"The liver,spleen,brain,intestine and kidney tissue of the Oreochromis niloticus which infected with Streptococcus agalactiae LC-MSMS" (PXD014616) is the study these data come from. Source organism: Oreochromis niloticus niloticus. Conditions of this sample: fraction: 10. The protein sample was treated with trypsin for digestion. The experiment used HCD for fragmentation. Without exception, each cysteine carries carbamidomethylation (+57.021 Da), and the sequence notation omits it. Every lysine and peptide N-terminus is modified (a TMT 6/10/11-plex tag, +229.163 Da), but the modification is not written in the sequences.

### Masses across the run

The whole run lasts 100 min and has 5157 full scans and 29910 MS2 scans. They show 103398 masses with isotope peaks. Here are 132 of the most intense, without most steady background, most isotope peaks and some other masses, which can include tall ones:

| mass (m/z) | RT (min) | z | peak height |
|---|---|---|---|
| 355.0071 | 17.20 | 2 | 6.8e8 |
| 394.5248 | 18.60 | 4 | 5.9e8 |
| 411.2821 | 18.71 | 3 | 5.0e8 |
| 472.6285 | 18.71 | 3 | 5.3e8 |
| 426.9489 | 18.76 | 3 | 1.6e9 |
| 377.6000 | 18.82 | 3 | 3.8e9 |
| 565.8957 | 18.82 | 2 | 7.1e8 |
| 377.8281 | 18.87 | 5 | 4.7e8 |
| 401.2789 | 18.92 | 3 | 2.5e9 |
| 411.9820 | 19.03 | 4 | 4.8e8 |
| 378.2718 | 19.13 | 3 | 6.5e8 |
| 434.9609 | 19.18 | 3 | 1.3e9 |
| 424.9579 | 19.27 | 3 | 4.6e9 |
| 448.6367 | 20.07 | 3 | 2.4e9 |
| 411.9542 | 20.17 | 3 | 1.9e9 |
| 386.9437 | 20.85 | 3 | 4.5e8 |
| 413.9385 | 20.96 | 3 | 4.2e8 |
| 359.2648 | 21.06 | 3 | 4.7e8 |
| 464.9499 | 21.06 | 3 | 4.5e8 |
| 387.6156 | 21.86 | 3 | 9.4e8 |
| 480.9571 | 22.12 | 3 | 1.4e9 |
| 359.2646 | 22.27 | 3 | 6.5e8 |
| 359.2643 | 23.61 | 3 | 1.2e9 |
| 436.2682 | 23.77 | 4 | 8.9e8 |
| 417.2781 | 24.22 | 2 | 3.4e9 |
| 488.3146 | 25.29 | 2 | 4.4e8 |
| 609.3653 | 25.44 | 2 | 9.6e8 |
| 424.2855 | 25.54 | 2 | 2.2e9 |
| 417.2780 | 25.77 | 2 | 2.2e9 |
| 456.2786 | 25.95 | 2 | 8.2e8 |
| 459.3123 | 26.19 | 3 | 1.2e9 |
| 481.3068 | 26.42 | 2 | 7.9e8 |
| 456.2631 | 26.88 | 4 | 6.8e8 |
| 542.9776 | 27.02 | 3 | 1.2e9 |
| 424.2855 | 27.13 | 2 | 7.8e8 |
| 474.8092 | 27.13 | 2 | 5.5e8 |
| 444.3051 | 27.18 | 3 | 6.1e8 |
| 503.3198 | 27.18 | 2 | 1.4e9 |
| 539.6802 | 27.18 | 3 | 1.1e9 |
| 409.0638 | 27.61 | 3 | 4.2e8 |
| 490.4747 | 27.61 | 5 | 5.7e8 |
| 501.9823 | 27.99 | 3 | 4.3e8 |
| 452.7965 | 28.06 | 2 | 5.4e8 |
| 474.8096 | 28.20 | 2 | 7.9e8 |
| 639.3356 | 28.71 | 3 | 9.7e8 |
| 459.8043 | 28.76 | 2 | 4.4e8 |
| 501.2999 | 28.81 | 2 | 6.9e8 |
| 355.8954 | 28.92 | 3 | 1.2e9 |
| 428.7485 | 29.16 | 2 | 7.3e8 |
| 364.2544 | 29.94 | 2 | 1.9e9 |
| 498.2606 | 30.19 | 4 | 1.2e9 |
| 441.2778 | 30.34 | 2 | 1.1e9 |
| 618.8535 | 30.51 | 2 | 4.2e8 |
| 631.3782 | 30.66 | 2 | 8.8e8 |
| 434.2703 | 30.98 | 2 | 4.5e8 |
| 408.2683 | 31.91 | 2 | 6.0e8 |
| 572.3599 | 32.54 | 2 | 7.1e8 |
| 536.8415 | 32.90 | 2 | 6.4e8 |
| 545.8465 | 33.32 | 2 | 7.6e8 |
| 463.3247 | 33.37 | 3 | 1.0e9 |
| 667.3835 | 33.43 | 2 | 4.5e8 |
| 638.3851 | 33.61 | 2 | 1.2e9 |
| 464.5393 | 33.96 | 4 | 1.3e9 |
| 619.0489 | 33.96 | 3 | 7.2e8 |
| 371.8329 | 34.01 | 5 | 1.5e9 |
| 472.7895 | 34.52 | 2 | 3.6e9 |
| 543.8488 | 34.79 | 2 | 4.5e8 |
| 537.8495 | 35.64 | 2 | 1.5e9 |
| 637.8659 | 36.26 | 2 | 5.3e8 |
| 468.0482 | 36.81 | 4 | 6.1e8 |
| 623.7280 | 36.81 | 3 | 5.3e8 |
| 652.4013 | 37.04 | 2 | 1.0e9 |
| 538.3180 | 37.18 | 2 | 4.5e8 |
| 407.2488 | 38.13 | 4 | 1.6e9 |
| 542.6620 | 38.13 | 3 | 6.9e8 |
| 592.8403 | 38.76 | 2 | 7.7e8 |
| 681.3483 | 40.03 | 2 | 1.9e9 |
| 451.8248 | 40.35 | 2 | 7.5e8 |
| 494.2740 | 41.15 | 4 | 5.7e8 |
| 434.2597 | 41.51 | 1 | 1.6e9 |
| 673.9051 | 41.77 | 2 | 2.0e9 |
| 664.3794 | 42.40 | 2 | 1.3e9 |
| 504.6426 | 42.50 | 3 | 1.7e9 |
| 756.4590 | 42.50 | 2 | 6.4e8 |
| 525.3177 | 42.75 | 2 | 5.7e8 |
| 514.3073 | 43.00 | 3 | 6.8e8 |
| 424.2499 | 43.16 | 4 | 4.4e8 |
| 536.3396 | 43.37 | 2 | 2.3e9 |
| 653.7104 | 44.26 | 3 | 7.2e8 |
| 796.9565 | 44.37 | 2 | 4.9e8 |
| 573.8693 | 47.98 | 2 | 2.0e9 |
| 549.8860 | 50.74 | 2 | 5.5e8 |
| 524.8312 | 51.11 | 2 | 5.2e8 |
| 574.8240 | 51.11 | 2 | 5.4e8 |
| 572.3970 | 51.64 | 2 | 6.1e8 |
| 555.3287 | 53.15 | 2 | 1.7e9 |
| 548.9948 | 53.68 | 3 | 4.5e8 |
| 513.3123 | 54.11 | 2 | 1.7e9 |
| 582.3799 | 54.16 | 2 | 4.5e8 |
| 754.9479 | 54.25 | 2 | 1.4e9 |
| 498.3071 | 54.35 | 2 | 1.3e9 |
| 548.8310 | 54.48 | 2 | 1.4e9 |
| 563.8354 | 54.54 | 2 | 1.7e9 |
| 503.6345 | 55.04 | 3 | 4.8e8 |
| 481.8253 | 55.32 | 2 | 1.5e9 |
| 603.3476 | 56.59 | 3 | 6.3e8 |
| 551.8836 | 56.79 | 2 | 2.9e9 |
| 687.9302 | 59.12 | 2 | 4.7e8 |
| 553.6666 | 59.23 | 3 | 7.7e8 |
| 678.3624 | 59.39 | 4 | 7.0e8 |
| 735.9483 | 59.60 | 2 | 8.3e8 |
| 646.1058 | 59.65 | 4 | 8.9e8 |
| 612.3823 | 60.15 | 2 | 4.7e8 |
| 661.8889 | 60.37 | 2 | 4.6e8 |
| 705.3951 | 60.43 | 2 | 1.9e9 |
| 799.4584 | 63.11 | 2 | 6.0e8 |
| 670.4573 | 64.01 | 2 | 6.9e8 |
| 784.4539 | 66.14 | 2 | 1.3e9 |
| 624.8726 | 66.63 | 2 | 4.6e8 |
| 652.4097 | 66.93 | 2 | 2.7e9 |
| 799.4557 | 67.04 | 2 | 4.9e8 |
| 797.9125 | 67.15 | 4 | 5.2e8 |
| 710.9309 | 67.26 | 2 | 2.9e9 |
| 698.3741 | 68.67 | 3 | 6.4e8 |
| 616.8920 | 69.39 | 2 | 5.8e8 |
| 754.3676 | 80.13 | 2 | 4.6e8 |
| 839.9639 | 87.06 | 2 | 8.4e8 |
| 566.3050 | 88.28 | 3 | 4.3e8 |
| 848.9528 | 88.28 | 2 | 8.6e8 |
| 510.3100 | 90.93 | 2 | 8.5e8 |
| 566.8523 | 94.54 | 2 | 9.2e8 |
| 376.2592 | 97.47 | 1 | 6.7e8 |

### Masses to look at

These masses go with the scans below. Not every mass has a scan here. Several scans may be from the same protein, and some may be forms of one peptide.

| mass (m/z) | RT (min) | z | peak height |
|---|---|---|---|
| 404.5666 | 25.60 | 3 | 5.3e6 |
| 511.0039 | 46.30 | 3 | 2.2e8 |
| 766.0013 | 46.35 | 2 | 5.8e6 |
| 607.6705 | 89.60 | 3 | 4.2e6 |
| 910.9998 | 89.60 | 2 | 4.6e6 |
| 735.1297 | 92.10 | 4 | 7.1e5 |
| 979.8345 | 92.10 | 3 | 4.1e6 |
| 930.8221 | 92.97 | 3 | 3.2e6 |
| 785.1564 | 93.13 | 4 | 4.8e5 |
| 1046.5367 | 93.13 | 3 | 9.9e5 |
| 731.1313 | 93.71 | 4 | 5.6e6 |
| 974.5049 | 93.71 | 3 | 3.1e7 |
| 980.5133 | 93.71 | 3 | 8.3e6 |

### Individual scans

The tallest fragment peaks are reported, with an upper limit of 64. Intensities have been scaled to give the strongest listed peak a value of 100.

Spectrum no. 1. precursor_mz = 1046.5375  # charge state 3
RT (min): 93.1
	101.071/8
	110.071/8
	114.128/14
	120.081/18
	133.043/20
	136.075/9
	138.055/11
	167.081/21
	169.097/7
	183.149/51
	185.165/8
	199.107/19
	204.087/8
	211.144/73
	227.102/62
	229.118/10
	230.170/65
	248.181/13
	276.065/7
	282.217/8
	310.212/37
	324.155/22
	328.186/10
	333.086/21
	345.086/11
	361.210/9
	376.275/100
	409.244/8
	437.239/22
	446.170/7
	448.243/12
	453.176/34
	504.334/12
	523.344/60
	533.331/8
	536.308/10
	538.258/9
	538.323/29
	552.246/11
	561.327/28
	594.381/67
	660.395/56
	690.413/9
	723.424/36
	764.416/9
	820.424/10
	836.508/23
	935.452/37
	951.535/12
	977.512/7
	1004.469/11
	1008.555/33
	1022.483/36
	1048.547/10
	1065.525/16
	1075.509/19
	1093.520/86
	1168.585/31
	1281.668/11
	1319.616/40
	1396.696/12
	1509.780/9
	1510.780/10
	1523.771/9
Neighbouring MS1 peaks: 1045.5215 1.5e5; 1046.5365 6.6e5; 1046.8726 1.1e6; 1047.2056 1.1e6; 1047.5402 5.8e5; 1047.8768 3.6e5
Peptide candidates: {"MSLVCDSAPEPLVLDLCGDLEAFK": "very strong"}
From: a variant or close relative of Rho GDP-dissociation inhibitor 1 (ARHGDIA, A0A669ESU4)
What each peak is: 120.081 is Imm-F; 133.043 is Imm-C(cam); 169.097 is internal AP; 183.149 is internal PL-CO; 199.107 is internal PE-CO; 211.144 is internal PL; 227.102 is internal PE; 229.118 is internal LD; 230.170 is intact tag; 276.065 is internal CD; 310.212 is internal PLV; 324.155 is internal PEP; 328.186 is internal VLD; 333.086 is internal CGD; 361.210 is b1; 376.275 is y1; 437.239 is internal PEPL; 446.170 is internal DLCG; 448.243 is b2; 523.344 is y2; 533.331 is a3; 536.308 is internal PEPLV; 538.323 is internal PLVLD; 561.327 is b3; 594.381 is y3; 660.395 is b4; 723.424 is y4; 820.424 is b5; 836.508 is y5; 935.452 is b6; 951.535 is y6; 1004.469 is b7-H2O; 1008.555 is y7; 1022.483 is b7; 1065.525 is a8; 1075.509 is b8-H2O; 1093.520 is b8; 1168.585 is y8; 1281.668 is y9; 1319.616 is b10; 1396.696 is y10; 1509.780 is y11; 1510.780 is y11 isotope

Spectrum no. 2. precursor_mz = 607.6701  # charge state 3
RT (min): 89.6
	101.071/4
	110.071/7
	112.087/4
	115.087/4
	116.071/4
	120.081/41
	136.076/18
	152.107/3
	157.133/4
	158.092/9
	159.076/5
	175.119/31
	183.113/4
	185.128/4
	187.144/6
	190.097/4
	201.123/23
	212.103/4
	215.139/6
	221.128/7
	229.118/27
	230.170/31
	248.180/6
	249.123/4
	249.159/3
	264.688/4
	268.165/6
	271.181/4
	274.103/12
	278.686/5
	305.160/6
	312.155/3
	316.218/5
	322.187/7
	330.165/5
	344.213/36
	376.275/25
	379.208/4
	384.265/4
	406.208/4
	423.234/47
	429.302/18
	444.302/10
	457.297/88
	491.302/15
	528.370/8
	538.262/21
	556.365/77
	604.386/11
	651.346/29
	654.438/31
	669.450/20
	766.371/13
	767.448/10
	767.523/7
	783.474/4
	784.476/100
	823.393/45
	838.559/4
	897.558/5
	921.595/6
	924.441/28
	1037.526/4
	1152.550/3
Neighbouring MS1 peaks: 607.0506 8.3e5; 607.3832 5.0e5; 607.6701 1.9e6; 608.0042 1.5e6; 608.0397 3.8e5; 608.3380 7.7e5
Peptide candidates: {"NLVLDLTGDLDTFR": "very strong"}
From: Rho GDP-dissociation inhibitor 1 (ARHGDIA, A0A669ESU4)
What each peak is: 112.087 is Imm-R-NH3; 120.081 is Imm-F; 158.092 is y1-NH3; 159.076 is internal TG; 175.119 is y1; 187.144 is internal LT-CO; 201.123 is internal LD-CO; 215.139 is internal LT; 221.128 is internal TF-CO; 229.118 is internal LD; 230.170 is intact tag; 249.123 is internal TF; 274.103 is internal TGD; 305.160 is y2-NH3; 312.155 is internal DLT-H2O; 316.218 is a1; 322.187 is y2; 330.165 is internal DLT; 344.213 is b1; 406.208 is y3-NH3; 423.234 is y3; 429.302 is a2; 457.297 is b2; 528.370 is a3; 538.262 is y4; 556.365 is b3; 651.346 is y5; 669.450 is b4; 766.371 is y6; 767.448 is b5-NH3; 784.476 is b5; 823.393 is y7; 897.558 is b6; 924.441 is y8; 1037.526 is y9; 1152.550 is y10

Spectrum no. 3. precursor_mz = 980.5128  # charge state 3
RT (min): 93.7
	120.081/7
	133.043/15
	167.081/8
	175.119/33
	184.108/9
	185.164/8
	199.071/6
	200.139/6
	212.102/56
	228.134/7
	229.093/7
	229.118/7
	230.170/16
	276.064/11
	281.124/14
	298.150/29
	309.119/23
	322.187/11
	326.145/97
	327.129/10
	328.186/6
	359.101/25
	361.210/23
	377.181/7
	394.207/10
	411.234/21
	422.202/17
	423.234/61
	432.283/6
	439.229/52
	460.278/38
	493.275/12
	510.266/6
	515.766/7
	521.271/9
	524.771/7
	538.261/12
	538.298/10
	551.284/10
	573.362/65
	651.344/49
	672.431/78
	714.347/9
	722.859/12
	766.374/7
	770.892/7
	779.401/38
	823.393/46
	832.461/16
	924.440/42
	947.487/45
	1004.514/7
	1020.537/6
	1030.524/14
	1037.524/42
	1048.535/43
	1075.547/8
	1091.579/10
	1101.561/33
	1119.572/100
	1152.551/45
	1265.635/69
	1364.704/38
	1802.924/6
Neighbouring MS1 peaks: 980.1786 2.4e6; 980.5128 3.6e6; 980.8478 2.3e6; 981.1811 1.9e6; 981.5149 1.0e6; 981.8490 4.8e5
Peptide candidates: {"MVLVCDTAP[Oxidation]NNLVLDLTGDLDTFR isolated at M+2": "strong"}
From: Rho GDP-dissociation inhibitor 1 (ARHGDIA, A0A669ESU4)
What each peak is: 120.081 is Imm-F; 133.043 is Imm-C(cam); 175.119 is y1; 200.139 is internal NL-CO; 228.134 is internal NL; 229.093 is internal NN; 229.118 is internal LD; 230.170 is intact tag; 276.064 is internal CD; 322.187 is y2; 328.186 is internal VLD; 361.210 is b1; 423.234 is y3; 432.283 is a2; 460.278 is b2; 538.261 is y4; 573.362 is b3; 651.344 is y5; 672.431 is b4; 766.374 is y6; 823.393 is y7; 832.461 is b5; 924.440 is y8; 947.487 is b6; 1020.537 is a7; 1030.524 is b7-H2O; 1037.524 is y9; 1048.535 is b7; 1091.579 is a8; 1101.561 is b8-H2O; 1119.572 is b8; 1152.551 is y10; 1265.635 is y11; 1364.704 is y12

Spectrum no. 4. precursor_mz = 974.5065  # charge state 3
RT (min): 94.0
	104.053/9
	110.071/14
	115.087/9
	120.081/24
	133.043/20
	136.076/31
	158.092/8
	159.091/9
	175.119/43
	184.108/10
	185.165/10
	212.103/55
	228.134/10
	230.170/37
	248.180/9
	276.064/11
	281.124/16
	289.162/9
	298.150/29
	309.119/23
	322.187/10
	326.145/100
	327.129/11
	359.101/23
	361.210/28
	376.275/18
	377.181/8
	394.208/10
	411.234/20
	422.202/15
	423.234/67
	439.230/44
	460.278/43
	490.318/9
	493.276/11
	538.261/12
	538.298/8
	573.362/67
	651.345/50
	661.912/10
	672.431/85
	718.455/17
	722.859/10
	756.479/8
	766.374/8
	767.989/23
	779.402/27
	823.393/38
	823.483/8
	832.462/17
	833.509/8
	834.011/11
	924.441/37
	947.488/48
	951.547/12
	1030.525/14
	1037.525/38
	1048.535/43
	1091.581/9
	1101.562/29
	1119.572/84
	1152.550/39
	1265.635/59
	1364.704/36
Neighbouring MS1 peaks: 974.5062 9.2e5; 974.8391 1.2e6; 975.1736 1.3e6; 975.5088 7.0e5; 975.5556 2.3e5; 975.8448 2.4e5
Compared with scan 2, the neutral mass is about 1100.51 Da heavier. Recurring here: scan 2's y3, y4, y5, y6, y7, y8, y9 and y10.
Peptide candidates: {"MVLVCDTAPNNLVLDLTGDLDTFR": "very strong"}
From: Rho GDP-dissociation inhibitor 1 (ARHGDIA, A0A669ESU4)
What each peak is: 104.053 is Imm-M; 120.081 is Imm-F; 133.043 is Imm-C(cam); 158.092 is y1-NH3; 175.119 is y1; 184.108 is internal PN-CO; 212.103 is internal PN; 228.134 is internal NL; 230.170 is intact tag; 276.064 is internal CD; 322.187 is y2; 326.145 is internal PNN; 361.210 is b1; 423.234 is y3; 439.230 is internal PNNL; 460.278 is b2; 538.261 is y4; 538.298 is internal PNNLV; 573.362 is b3; 651.345 is y5; 672.431 is b4; 766.374 is y6; 823.393 is y7; 832.462 is b5; 924.441 is y8; 947.488 is b6; 1030.525 is b7-H2O; 1037.525 is y9; 1048.535 is b7; 1091.581 is a8; 1101.562 is b8-H2O; 1119.572 is b8; 1152.550 is y10; 1265.635 is y11; 1364.704 is y12

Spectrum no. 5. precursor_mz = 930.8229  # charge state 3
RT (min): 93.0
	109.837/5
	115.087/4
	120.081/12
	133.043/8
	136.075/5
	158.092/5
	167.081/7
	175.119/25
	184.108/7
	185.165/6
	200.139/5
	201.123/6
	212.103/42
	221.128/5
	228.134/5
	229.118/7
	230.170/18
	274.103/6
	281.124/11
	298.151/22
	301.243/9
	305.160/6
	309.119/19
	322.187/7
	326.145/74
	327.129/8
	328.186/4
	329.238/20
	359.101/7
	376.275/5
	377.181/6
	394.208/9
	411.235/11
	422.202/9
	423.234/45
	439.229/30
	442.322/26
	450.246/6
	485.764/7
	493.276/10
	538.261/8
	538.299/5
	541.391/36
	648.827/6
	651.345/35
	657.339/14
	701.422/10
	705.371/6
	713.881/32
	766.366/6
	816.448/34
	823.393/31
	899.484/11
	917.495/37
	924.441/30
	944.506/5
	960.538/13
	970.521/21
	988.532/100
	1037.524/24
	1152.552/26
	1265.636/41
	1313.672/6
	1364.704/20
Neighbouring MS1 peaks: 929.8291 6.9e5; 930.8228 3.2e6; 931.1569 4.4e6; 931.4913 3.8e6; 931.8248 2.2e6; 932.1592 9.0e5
Compared with scan 4, the neutral mass is about 131.05 Da lighter. Recurring here: scan 4's y5, y6, y7, y8, y9, y10, y11 and y12. Moved by the same mass: scan 4's b3 to 442.322 (b2 here), b4 to 541.391 (b3 here), b5 to 701.422 (b4 here), b6 to 816.448 (b5 here), b7 to 917.495 (b6 here).
Peptide candidates: {"VLVCDTAPNNLVLDLTGDLDTFR": "very strong"}
From: Rho GDP-dissociation inhibitor 1 (ARHGDIA, A0A669ESU4)
What each peak is: 120.081 is Imm-F; 133.043 is Imm-C(cam); 158.092 is y1-NH3; 175.119 is y1; 184.108 is internal PN-CO; 200.139 is internal NL-CO; 201.123 is internal LD-CO; 212.103 is internal PN; 228.134 is internal NL; 229.118 is internal LD; 230.170 is intact tag; 274.103 is internal TGD; 301.243 is a1; 305.160 is y2-NH3; 322.187 is y2; 326.145 is internal PNN; 328.186 is internal VLD; 329.238 is b1; 423.234 is y3; 439.229 is internal PNNL; 442.322 is b2; 538.261 is y4; 538.299 is internal PNNLV; 541.391 is b3; 651.345 is y5; 701.422 is b4; 766.366 is y6; 816.448 is b5; 823.393 is y7; 899.484 is b6-H2O; 917.495 is b6; 924.441 is y8; 960.538 is a7; 970.521 is b7-H2O; 988.532 is b7; 1037.524 is y9; 1152.552 is y10; 1265.636 is y11; 1313.672 is b10; 1364.704 is y12

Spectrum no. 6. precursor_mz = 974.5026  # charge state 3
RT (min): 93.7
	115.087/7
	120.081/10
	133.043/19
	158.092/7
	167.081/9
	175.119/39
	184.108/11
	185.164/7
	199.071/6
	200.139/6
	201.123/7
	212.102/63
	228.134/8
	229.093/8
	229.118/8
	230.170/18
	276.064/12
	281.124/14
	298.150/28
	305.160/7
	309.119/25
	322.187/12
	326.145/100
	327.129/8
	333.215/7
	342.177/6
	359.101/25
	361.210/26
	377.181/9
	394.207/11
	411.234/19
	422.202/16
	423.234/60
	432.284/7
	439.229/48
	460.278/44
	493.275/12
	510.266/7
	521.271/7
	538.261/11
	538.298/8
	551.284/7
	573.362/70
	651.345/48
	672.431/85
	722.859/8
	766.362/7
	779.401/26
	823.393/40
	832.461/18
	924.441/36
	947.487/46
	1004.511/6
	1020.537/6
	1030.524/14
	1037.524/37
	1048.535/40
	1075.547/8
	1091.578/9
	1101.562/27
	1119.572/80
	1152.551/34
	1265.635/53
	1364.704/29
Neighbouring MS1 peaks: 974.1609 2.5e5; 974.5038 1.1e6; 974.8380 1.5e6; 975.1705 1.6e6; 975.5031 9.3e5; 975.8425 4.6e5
Same precursor as scan 4 and at about the same time. The peaks in common include that scan's y4, y5, y7, y8, y9, y10, y11 and y12.
Peptide candidates: {"MVLVCDTAPNNLVLDLTGDLDTFR": "very strong"}
From: Rho GDP-dissociation inhibitor 1 (ARHGDIA, A0A669ESU4)
What each peak is: 120.081 is Imm-F; 133.043 is Imm-C(cam); 158.092 is y1-NH3; 175.119 is y1; 184.108 is internal PN-CO; 200.139 is internal NL-CO; 201.123 is internal LD-CO; 212.102 is internal PN; 228.134 is internal NL; 229.093 is internal NN; 229.118 is internal LD; 230.170 is intact tag; 276.064 is internal CD; 305.160 is y2-NH3; 322.187 is y2; 326.145 is internal PNN; 333.215 is a1; 342.177 is internal NNL; 361.210 is b1; 423.234 is y3; 432.284 is a2; 439.229 is internal PNNL; 460.278 is b2; 538.261 is y4; 538.298 is internal PNNLV; 573.362 is b3; 651.345 is y5; 672.431 is b4; 823.393 is y7; 832.461 is b5; 924.441 is y8; 947.487 is b6; 1020.537 is a7; 1030.524 is b7-H2O; 1037.524 is y9; 1048.535 is b7; 1091.578 is a8; 1101.562 is b8-H2O; 1119.572 is b8; 1152.551 is y10; 1265.635 is y11; 1364.704 is y12

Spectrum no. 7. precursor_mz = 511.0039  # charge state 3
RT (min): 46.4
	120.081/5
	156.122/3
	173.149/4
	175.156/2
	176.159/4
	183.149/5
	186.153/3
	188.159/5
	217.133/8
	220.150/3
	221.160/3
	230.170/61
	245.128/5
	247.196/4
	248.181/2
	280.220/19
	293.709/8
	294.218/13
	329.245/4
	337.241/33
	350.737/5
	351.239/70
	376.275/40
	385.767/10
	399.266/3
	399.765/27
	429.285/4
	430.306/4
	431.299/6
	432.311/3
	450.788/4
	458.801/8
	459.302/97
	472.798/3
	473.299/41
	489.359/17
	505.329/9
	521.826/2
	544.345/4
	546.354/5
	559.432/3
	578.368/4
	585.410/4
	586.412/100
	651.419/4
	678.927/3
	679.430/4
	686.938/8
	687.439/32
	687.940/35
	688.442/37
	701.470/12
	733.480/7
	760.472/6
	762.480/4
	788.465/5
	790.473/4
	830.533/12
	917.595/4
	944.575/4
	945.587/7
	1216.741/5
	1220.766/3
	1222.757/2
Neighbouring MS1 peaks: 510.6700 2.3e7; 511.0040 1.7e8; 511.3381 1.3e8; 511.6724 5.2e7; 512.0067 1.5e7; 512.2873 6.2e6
Peptide candidates: {"KNPFPLK": "very strong"}
From: Rho GDP-dissociation inhibitor 1 (ARHGDIA, A0A669ESU4)
What each peak is: 120.081 is Imm-F; 217.133 is internal PF-CO; 230.170 is intact tag; 245.128 is internal PF; 293.709 is y3^2; 294.218 is b1^2; 351.239 is b2^2; 376.275 is y1; 399.765 is b3^2; 473.299 is b4^2; 489.359 is y2; 505.329 is prec-NH3^3; 521.826 is b5^2; 559.432 is a1; 578.368 is b6^2; 586.412 is y3; 701.470 is b2; 733.480 is y4; 830.533 is y5; 917.595 is a4; 944.575 is y6; 945.587 is b4

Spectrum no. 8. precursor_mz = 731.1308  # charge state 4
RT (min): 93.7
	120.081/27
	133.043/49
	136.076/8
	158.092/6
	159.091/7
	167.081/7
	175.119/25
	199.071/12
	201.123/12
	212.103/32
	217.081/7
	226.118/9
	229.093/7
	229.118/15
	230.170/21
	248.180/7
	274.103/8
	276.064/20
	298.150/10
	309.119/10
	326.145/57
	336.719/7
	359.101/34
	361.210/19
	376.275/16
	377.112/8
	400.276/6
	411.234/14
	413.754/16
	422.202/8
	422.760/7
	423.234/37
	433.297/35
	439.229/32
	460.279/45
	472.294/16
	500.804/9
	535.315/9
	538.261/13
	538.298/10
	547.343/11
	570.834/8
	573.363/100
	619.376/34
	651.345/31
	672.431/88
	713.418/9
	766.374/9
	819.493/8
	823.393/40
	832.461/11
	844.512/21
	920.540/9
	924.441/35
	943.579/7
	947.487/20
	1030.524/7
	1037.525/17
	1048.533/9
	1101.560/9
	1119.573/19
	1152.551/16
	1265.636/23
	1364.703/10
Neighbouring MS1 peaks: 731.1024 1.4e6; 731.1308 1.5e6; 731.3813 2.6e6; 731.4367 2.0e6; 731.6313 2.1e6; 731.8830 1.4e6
Same neutral mass as scan 4, in a different charge state and at about the same time. Shared peaks include scan 4's y5, y6, y7, y8, y9, y10, y11 and y12.
Peptide candidates: {"MVLVCDTAPNNLVLDLTGDLDTFR": "very strong"}
From: Rho GDP-dissociation inhibitor 1 (ARHGDIA, A0A669ESU4)
What each peak is: 120.081 is Imm-F; 133.043 is Imm-C(cam); 158.092 is y1-NH3; 175.119 is y1; 199.071 is internal DT-H2O; 201.123 is internal LD-CO; 212.103 is internal PN; 217.081 is internal DT; 229.093 is internal NN; 229.118 is internal LD; 230.170 is intact tag; 274.103 is internal TGD; 276.064 is internal CD; 326.145 is internal PNN; 359.101 is internal CDT-H2O; 361.210 is b1; 377.112 is internal CDT; 423.234 is y3; 439.229 is internal PNNL; 460.279 is b2; 538.261 is y4; 538.298 is internal PNNLV; 573.363 is b3; 651.345 is y5; 672.431 is b4; 766.374 is y6; 823.393 is y7; 832.461 is b5; 924.441 is y8; 947.487 is b6; 1030.524 is b7-H2O; 1037.525 is y9; 1048.533 is b7; 1101.560 is b8-H2O; 1119.573 is b8; 1152.551 is y10; 1265.636 is y11; 1364.703 is y12

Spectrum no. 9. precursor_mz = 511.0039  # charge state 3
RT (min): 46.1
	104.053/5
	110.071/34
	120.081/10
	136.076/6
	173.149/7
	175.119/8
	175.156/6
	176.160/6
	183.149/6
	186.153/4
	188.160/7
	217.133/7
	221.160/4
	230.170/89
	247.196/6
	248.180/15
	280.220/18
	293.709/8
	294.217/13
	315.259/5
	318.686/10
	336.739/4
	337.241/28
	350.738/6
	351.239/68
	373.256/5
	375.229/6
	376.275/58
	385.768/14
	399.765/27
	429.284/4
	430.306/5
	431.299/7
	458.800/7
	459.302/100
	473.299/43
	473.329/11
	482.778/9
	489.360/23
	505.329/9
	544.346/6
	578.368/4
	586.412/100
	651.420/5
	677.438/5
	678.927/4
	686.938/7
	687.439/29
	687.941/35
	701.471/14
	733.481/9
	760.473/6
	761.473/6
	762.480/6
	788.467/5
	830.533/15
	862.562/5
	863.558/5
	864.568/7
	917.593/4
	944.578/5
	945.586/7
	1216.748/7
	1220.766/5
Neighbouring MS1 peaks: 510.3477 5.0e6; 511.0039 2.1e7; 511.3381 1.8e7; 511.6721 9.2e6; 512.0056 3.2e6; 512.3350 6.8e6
The same precursor as scan 7 and at about the same time. Recurring here: that scan's b6^2, y1, y2, y3, y3^2, y4, y5 and y6.
Peptide candidates: {"KNPFPLK": "very strong"}
From: Rho GDP-dissociation inhibitor 1 (ARHGDIA, A0A669ESU4)
What each peak is: 120.081 is Imm-F; 230.170 is intact tag; 293.709 is y3^2; 294.217 is b1^2; 351.239 is b2^2; 376.275 is y1; 399.765 is b3^2; 473.299 is b4^2; 489.360 is y2; 505.329 is prec-NH3^3; 578.368 is b6^2; 586.412 is y3; 701.471 is b2; 733.481 is y4; 830.533 is y5; 917.593 is a4; 944.578 is y6; 945.586 is b4

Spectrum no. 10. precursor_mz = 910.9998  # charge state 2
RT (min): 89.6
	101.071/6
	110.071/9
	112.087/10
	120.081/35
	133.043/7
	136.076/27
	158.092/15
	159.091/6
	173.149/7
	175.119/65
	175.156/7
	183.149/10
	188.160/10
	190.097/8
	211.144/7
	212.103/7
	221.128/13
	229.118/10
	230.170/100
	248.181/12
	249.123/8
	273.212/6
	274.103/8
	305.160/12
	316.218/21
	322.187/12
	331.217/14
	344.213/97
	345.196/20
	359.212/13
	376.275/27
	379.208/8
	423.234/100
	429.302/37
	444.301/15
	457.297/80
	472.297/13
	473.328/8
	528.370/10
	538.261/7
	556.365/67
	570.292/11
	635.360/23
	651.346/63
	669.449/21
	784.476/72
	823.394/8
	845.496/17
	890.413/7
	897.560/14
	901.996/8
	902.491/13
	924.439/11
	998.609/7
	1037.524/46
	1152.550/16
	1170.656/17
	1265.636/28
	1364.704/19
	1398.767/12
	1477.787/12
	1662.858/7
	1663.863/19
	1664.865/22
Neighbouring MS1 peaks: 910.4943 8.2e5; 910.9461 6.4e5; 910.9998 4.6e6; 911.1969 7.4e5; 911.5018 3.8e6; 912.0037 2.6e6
The same neutral mass as scan 2, in a different charge state and at about the same time. The peaks in common include that scan's y2, y3, y4, y5, y7, y8, y9 and y10.
Peptide candidates: {"NLVLDLTGDLDTFR": "very strong"}
From: Rho GDP-dissociation inhibitor 1 (ARHGDIA, A0A669ESU4)
What each peak is: 112.087 is Imm-R-NH3; 120.081 is Imm-F; 158.092 is y1-NH3; 175.119 is y1; 221.128 is internal TF-CO; 229.118 is internal LD; 230.170 is intact tag; 249.123 is internal TF; 274.103 is internal TGD; 305.160 is y2-NH3; 316.218 is a1; 322.187 is y2; 344.213 is b1; 423.234 is y3; 429.302 is a2; 457.297 is b2; 528.370 is a3; 538.261 is y4; 556.365 is b3; 651.346 is y5; 669.449 is b4; 784.476 is b5; 823.394 is y7; 897.560 is b6; 901.996 is prec-H2O^2; 902.491 is prec-NH3^2; 924.439 is y8; 998.609 is b7; 1037.524 is y9; 1152.550 is y10; 1170.656 is b9; 1265.636 is y11; 1364.704 is y12; 1398.767 is b11; 1477.787 is y13

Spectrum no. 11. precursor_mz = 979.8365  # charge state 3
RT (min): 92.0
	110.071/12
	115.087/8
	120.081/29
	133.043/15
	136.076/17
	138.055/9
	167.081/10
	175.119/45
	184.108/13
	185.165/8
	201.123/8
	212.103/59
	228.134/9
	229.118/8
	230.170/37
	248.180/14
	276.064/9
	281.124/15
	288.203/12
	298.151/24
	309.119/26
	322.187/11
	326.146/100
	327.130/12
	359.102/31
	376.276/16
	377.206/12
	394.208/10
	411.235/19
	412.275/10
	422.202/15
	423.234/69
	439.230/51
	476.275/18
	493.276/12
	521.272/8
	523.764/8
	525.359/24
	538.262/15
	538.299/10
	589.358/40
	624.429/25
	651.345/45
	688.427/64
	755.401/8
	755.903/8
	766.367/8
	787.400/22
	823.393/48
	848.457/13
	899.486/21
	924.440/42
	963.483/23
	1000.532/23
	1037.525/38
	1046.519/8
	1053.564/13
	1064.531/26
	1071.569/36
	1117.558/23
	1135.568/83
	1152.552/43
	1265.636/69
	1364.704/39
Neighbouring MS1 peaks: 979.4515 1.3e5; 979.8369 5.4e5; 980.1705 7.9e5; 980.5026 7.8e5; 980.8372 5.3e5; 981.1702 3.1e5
Relative to scan 4, the neutral mass is about 15.99 Da heavier. Shared peaks include scan 4's y5, y6, y7, y8, y9, y10, y11 and y12. Shifted by that mass: scan 4's b1 to 377.206, b2 to 476.275, b3 to 589.358, b4 to 688.427, b5 to 848.457.
Peptide candidates: {"M[Oxidation]VLVCDTAPNNLVLDLTGDLDTFR": "very strong"}
From: Rho GDP-dissociation inhibitor 1 (ARHGDIA, A0A669ESU4)
What each peak is: 120.081 is Imm-F; 133.043 is Imm-C(cam); 175.119 is y1; 184.108 is internal PN-CO; 201.123 is internal LD-CO; 212.103 is internal PN; 228.134 is internal NL; 229.118 is internal LD; 230.170 is intact tag; 276.064 is internal CD; 322.187 is y2; 326.146 is internal PNN; 377.206 is b1; 412.275 is b2-CH4SO; 423.234 is y3; 439.230 is internal PNNL; 476.275 is b2; 525.359 is b3-CH4SO; 538.262 is y4; 538.299 is internal PNNLV; 589.358 is b3; 624.429 is b4-CH4SO; 651.345 is y5; 688.427 is b4; 766.367 is y6; 823.393 is y7; 848.457 is b5; 899.486 is b6-CH4SO; 924.440 is y8; 963.483 is b6; 1000.532 is b7-CH4SO; 1037.525 is y9; 1046.519 is b7-H2O; 1064.531 is b7; 1071.569 is b8-CH4SO; 1117.558 is b8-H2O; 1135.568 is b8; 1152.552 is y10; 1265.636 is y11; 1364.704 is y12

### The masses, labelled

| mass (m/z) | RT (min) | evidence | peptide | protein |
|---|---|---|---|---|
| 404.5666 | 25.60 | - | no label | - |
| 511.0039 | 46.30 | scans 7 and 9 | KNPFPLK | ARHGDIA |
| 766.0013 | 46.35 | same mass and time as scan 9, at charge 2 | KNPFPLK | ARHGDIA |
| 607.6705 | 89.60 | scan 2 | NLVLDLTGDLDTFR | ARHGDIA |
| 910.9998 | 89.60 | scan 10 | NLVLDLTGDLDTFR | ARHGDIA |
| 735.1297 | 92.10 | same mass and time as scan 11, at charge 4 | M[Oxidation]VLVCDTAPNNLVLDLTGDLDTFR | ARHGDIA |
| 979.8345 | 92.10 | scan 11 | M[Oxidation]VLVCDTAPNNLVLDLTGDLDTFR | ARHGDIA |
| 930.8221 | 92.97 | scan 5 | VLVCDTAPNNLVLDLTGDLDTFR | ARHGDIA |
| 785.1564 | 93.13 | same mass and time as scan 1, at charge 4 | MSLVCDSAPEPLVLDLCGDLEAFK | a variant or close relative of ARHGDIA |
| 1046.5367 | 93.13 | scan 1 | MSLVCDSAPEPLVLDLCGDLEAFK | a variant or close relative of ARHGDIA |
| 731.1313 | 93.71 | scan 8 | MVLVCDTAPNNLVLDLTGDLDTFR | ARHGDIA |
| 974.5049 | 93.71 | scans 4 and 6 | MVLVCDTAPNNLVLDLTGDLDTFR | ARHGDIA |
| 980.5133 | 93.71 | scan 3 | MVLVCDTAP[Oxidation]NNLVLDLTGDLDTFR isolated at M+2 | ARHGDIA |

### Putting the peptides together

- Scans 1, 2, 3, 4, 5, 6, 7, 8, 9, 10 and 11: 5 peptides of Rho GDP-dissociation inhibitor 1 (ARHGDIA, A0A669ESU4) or of its close relatives.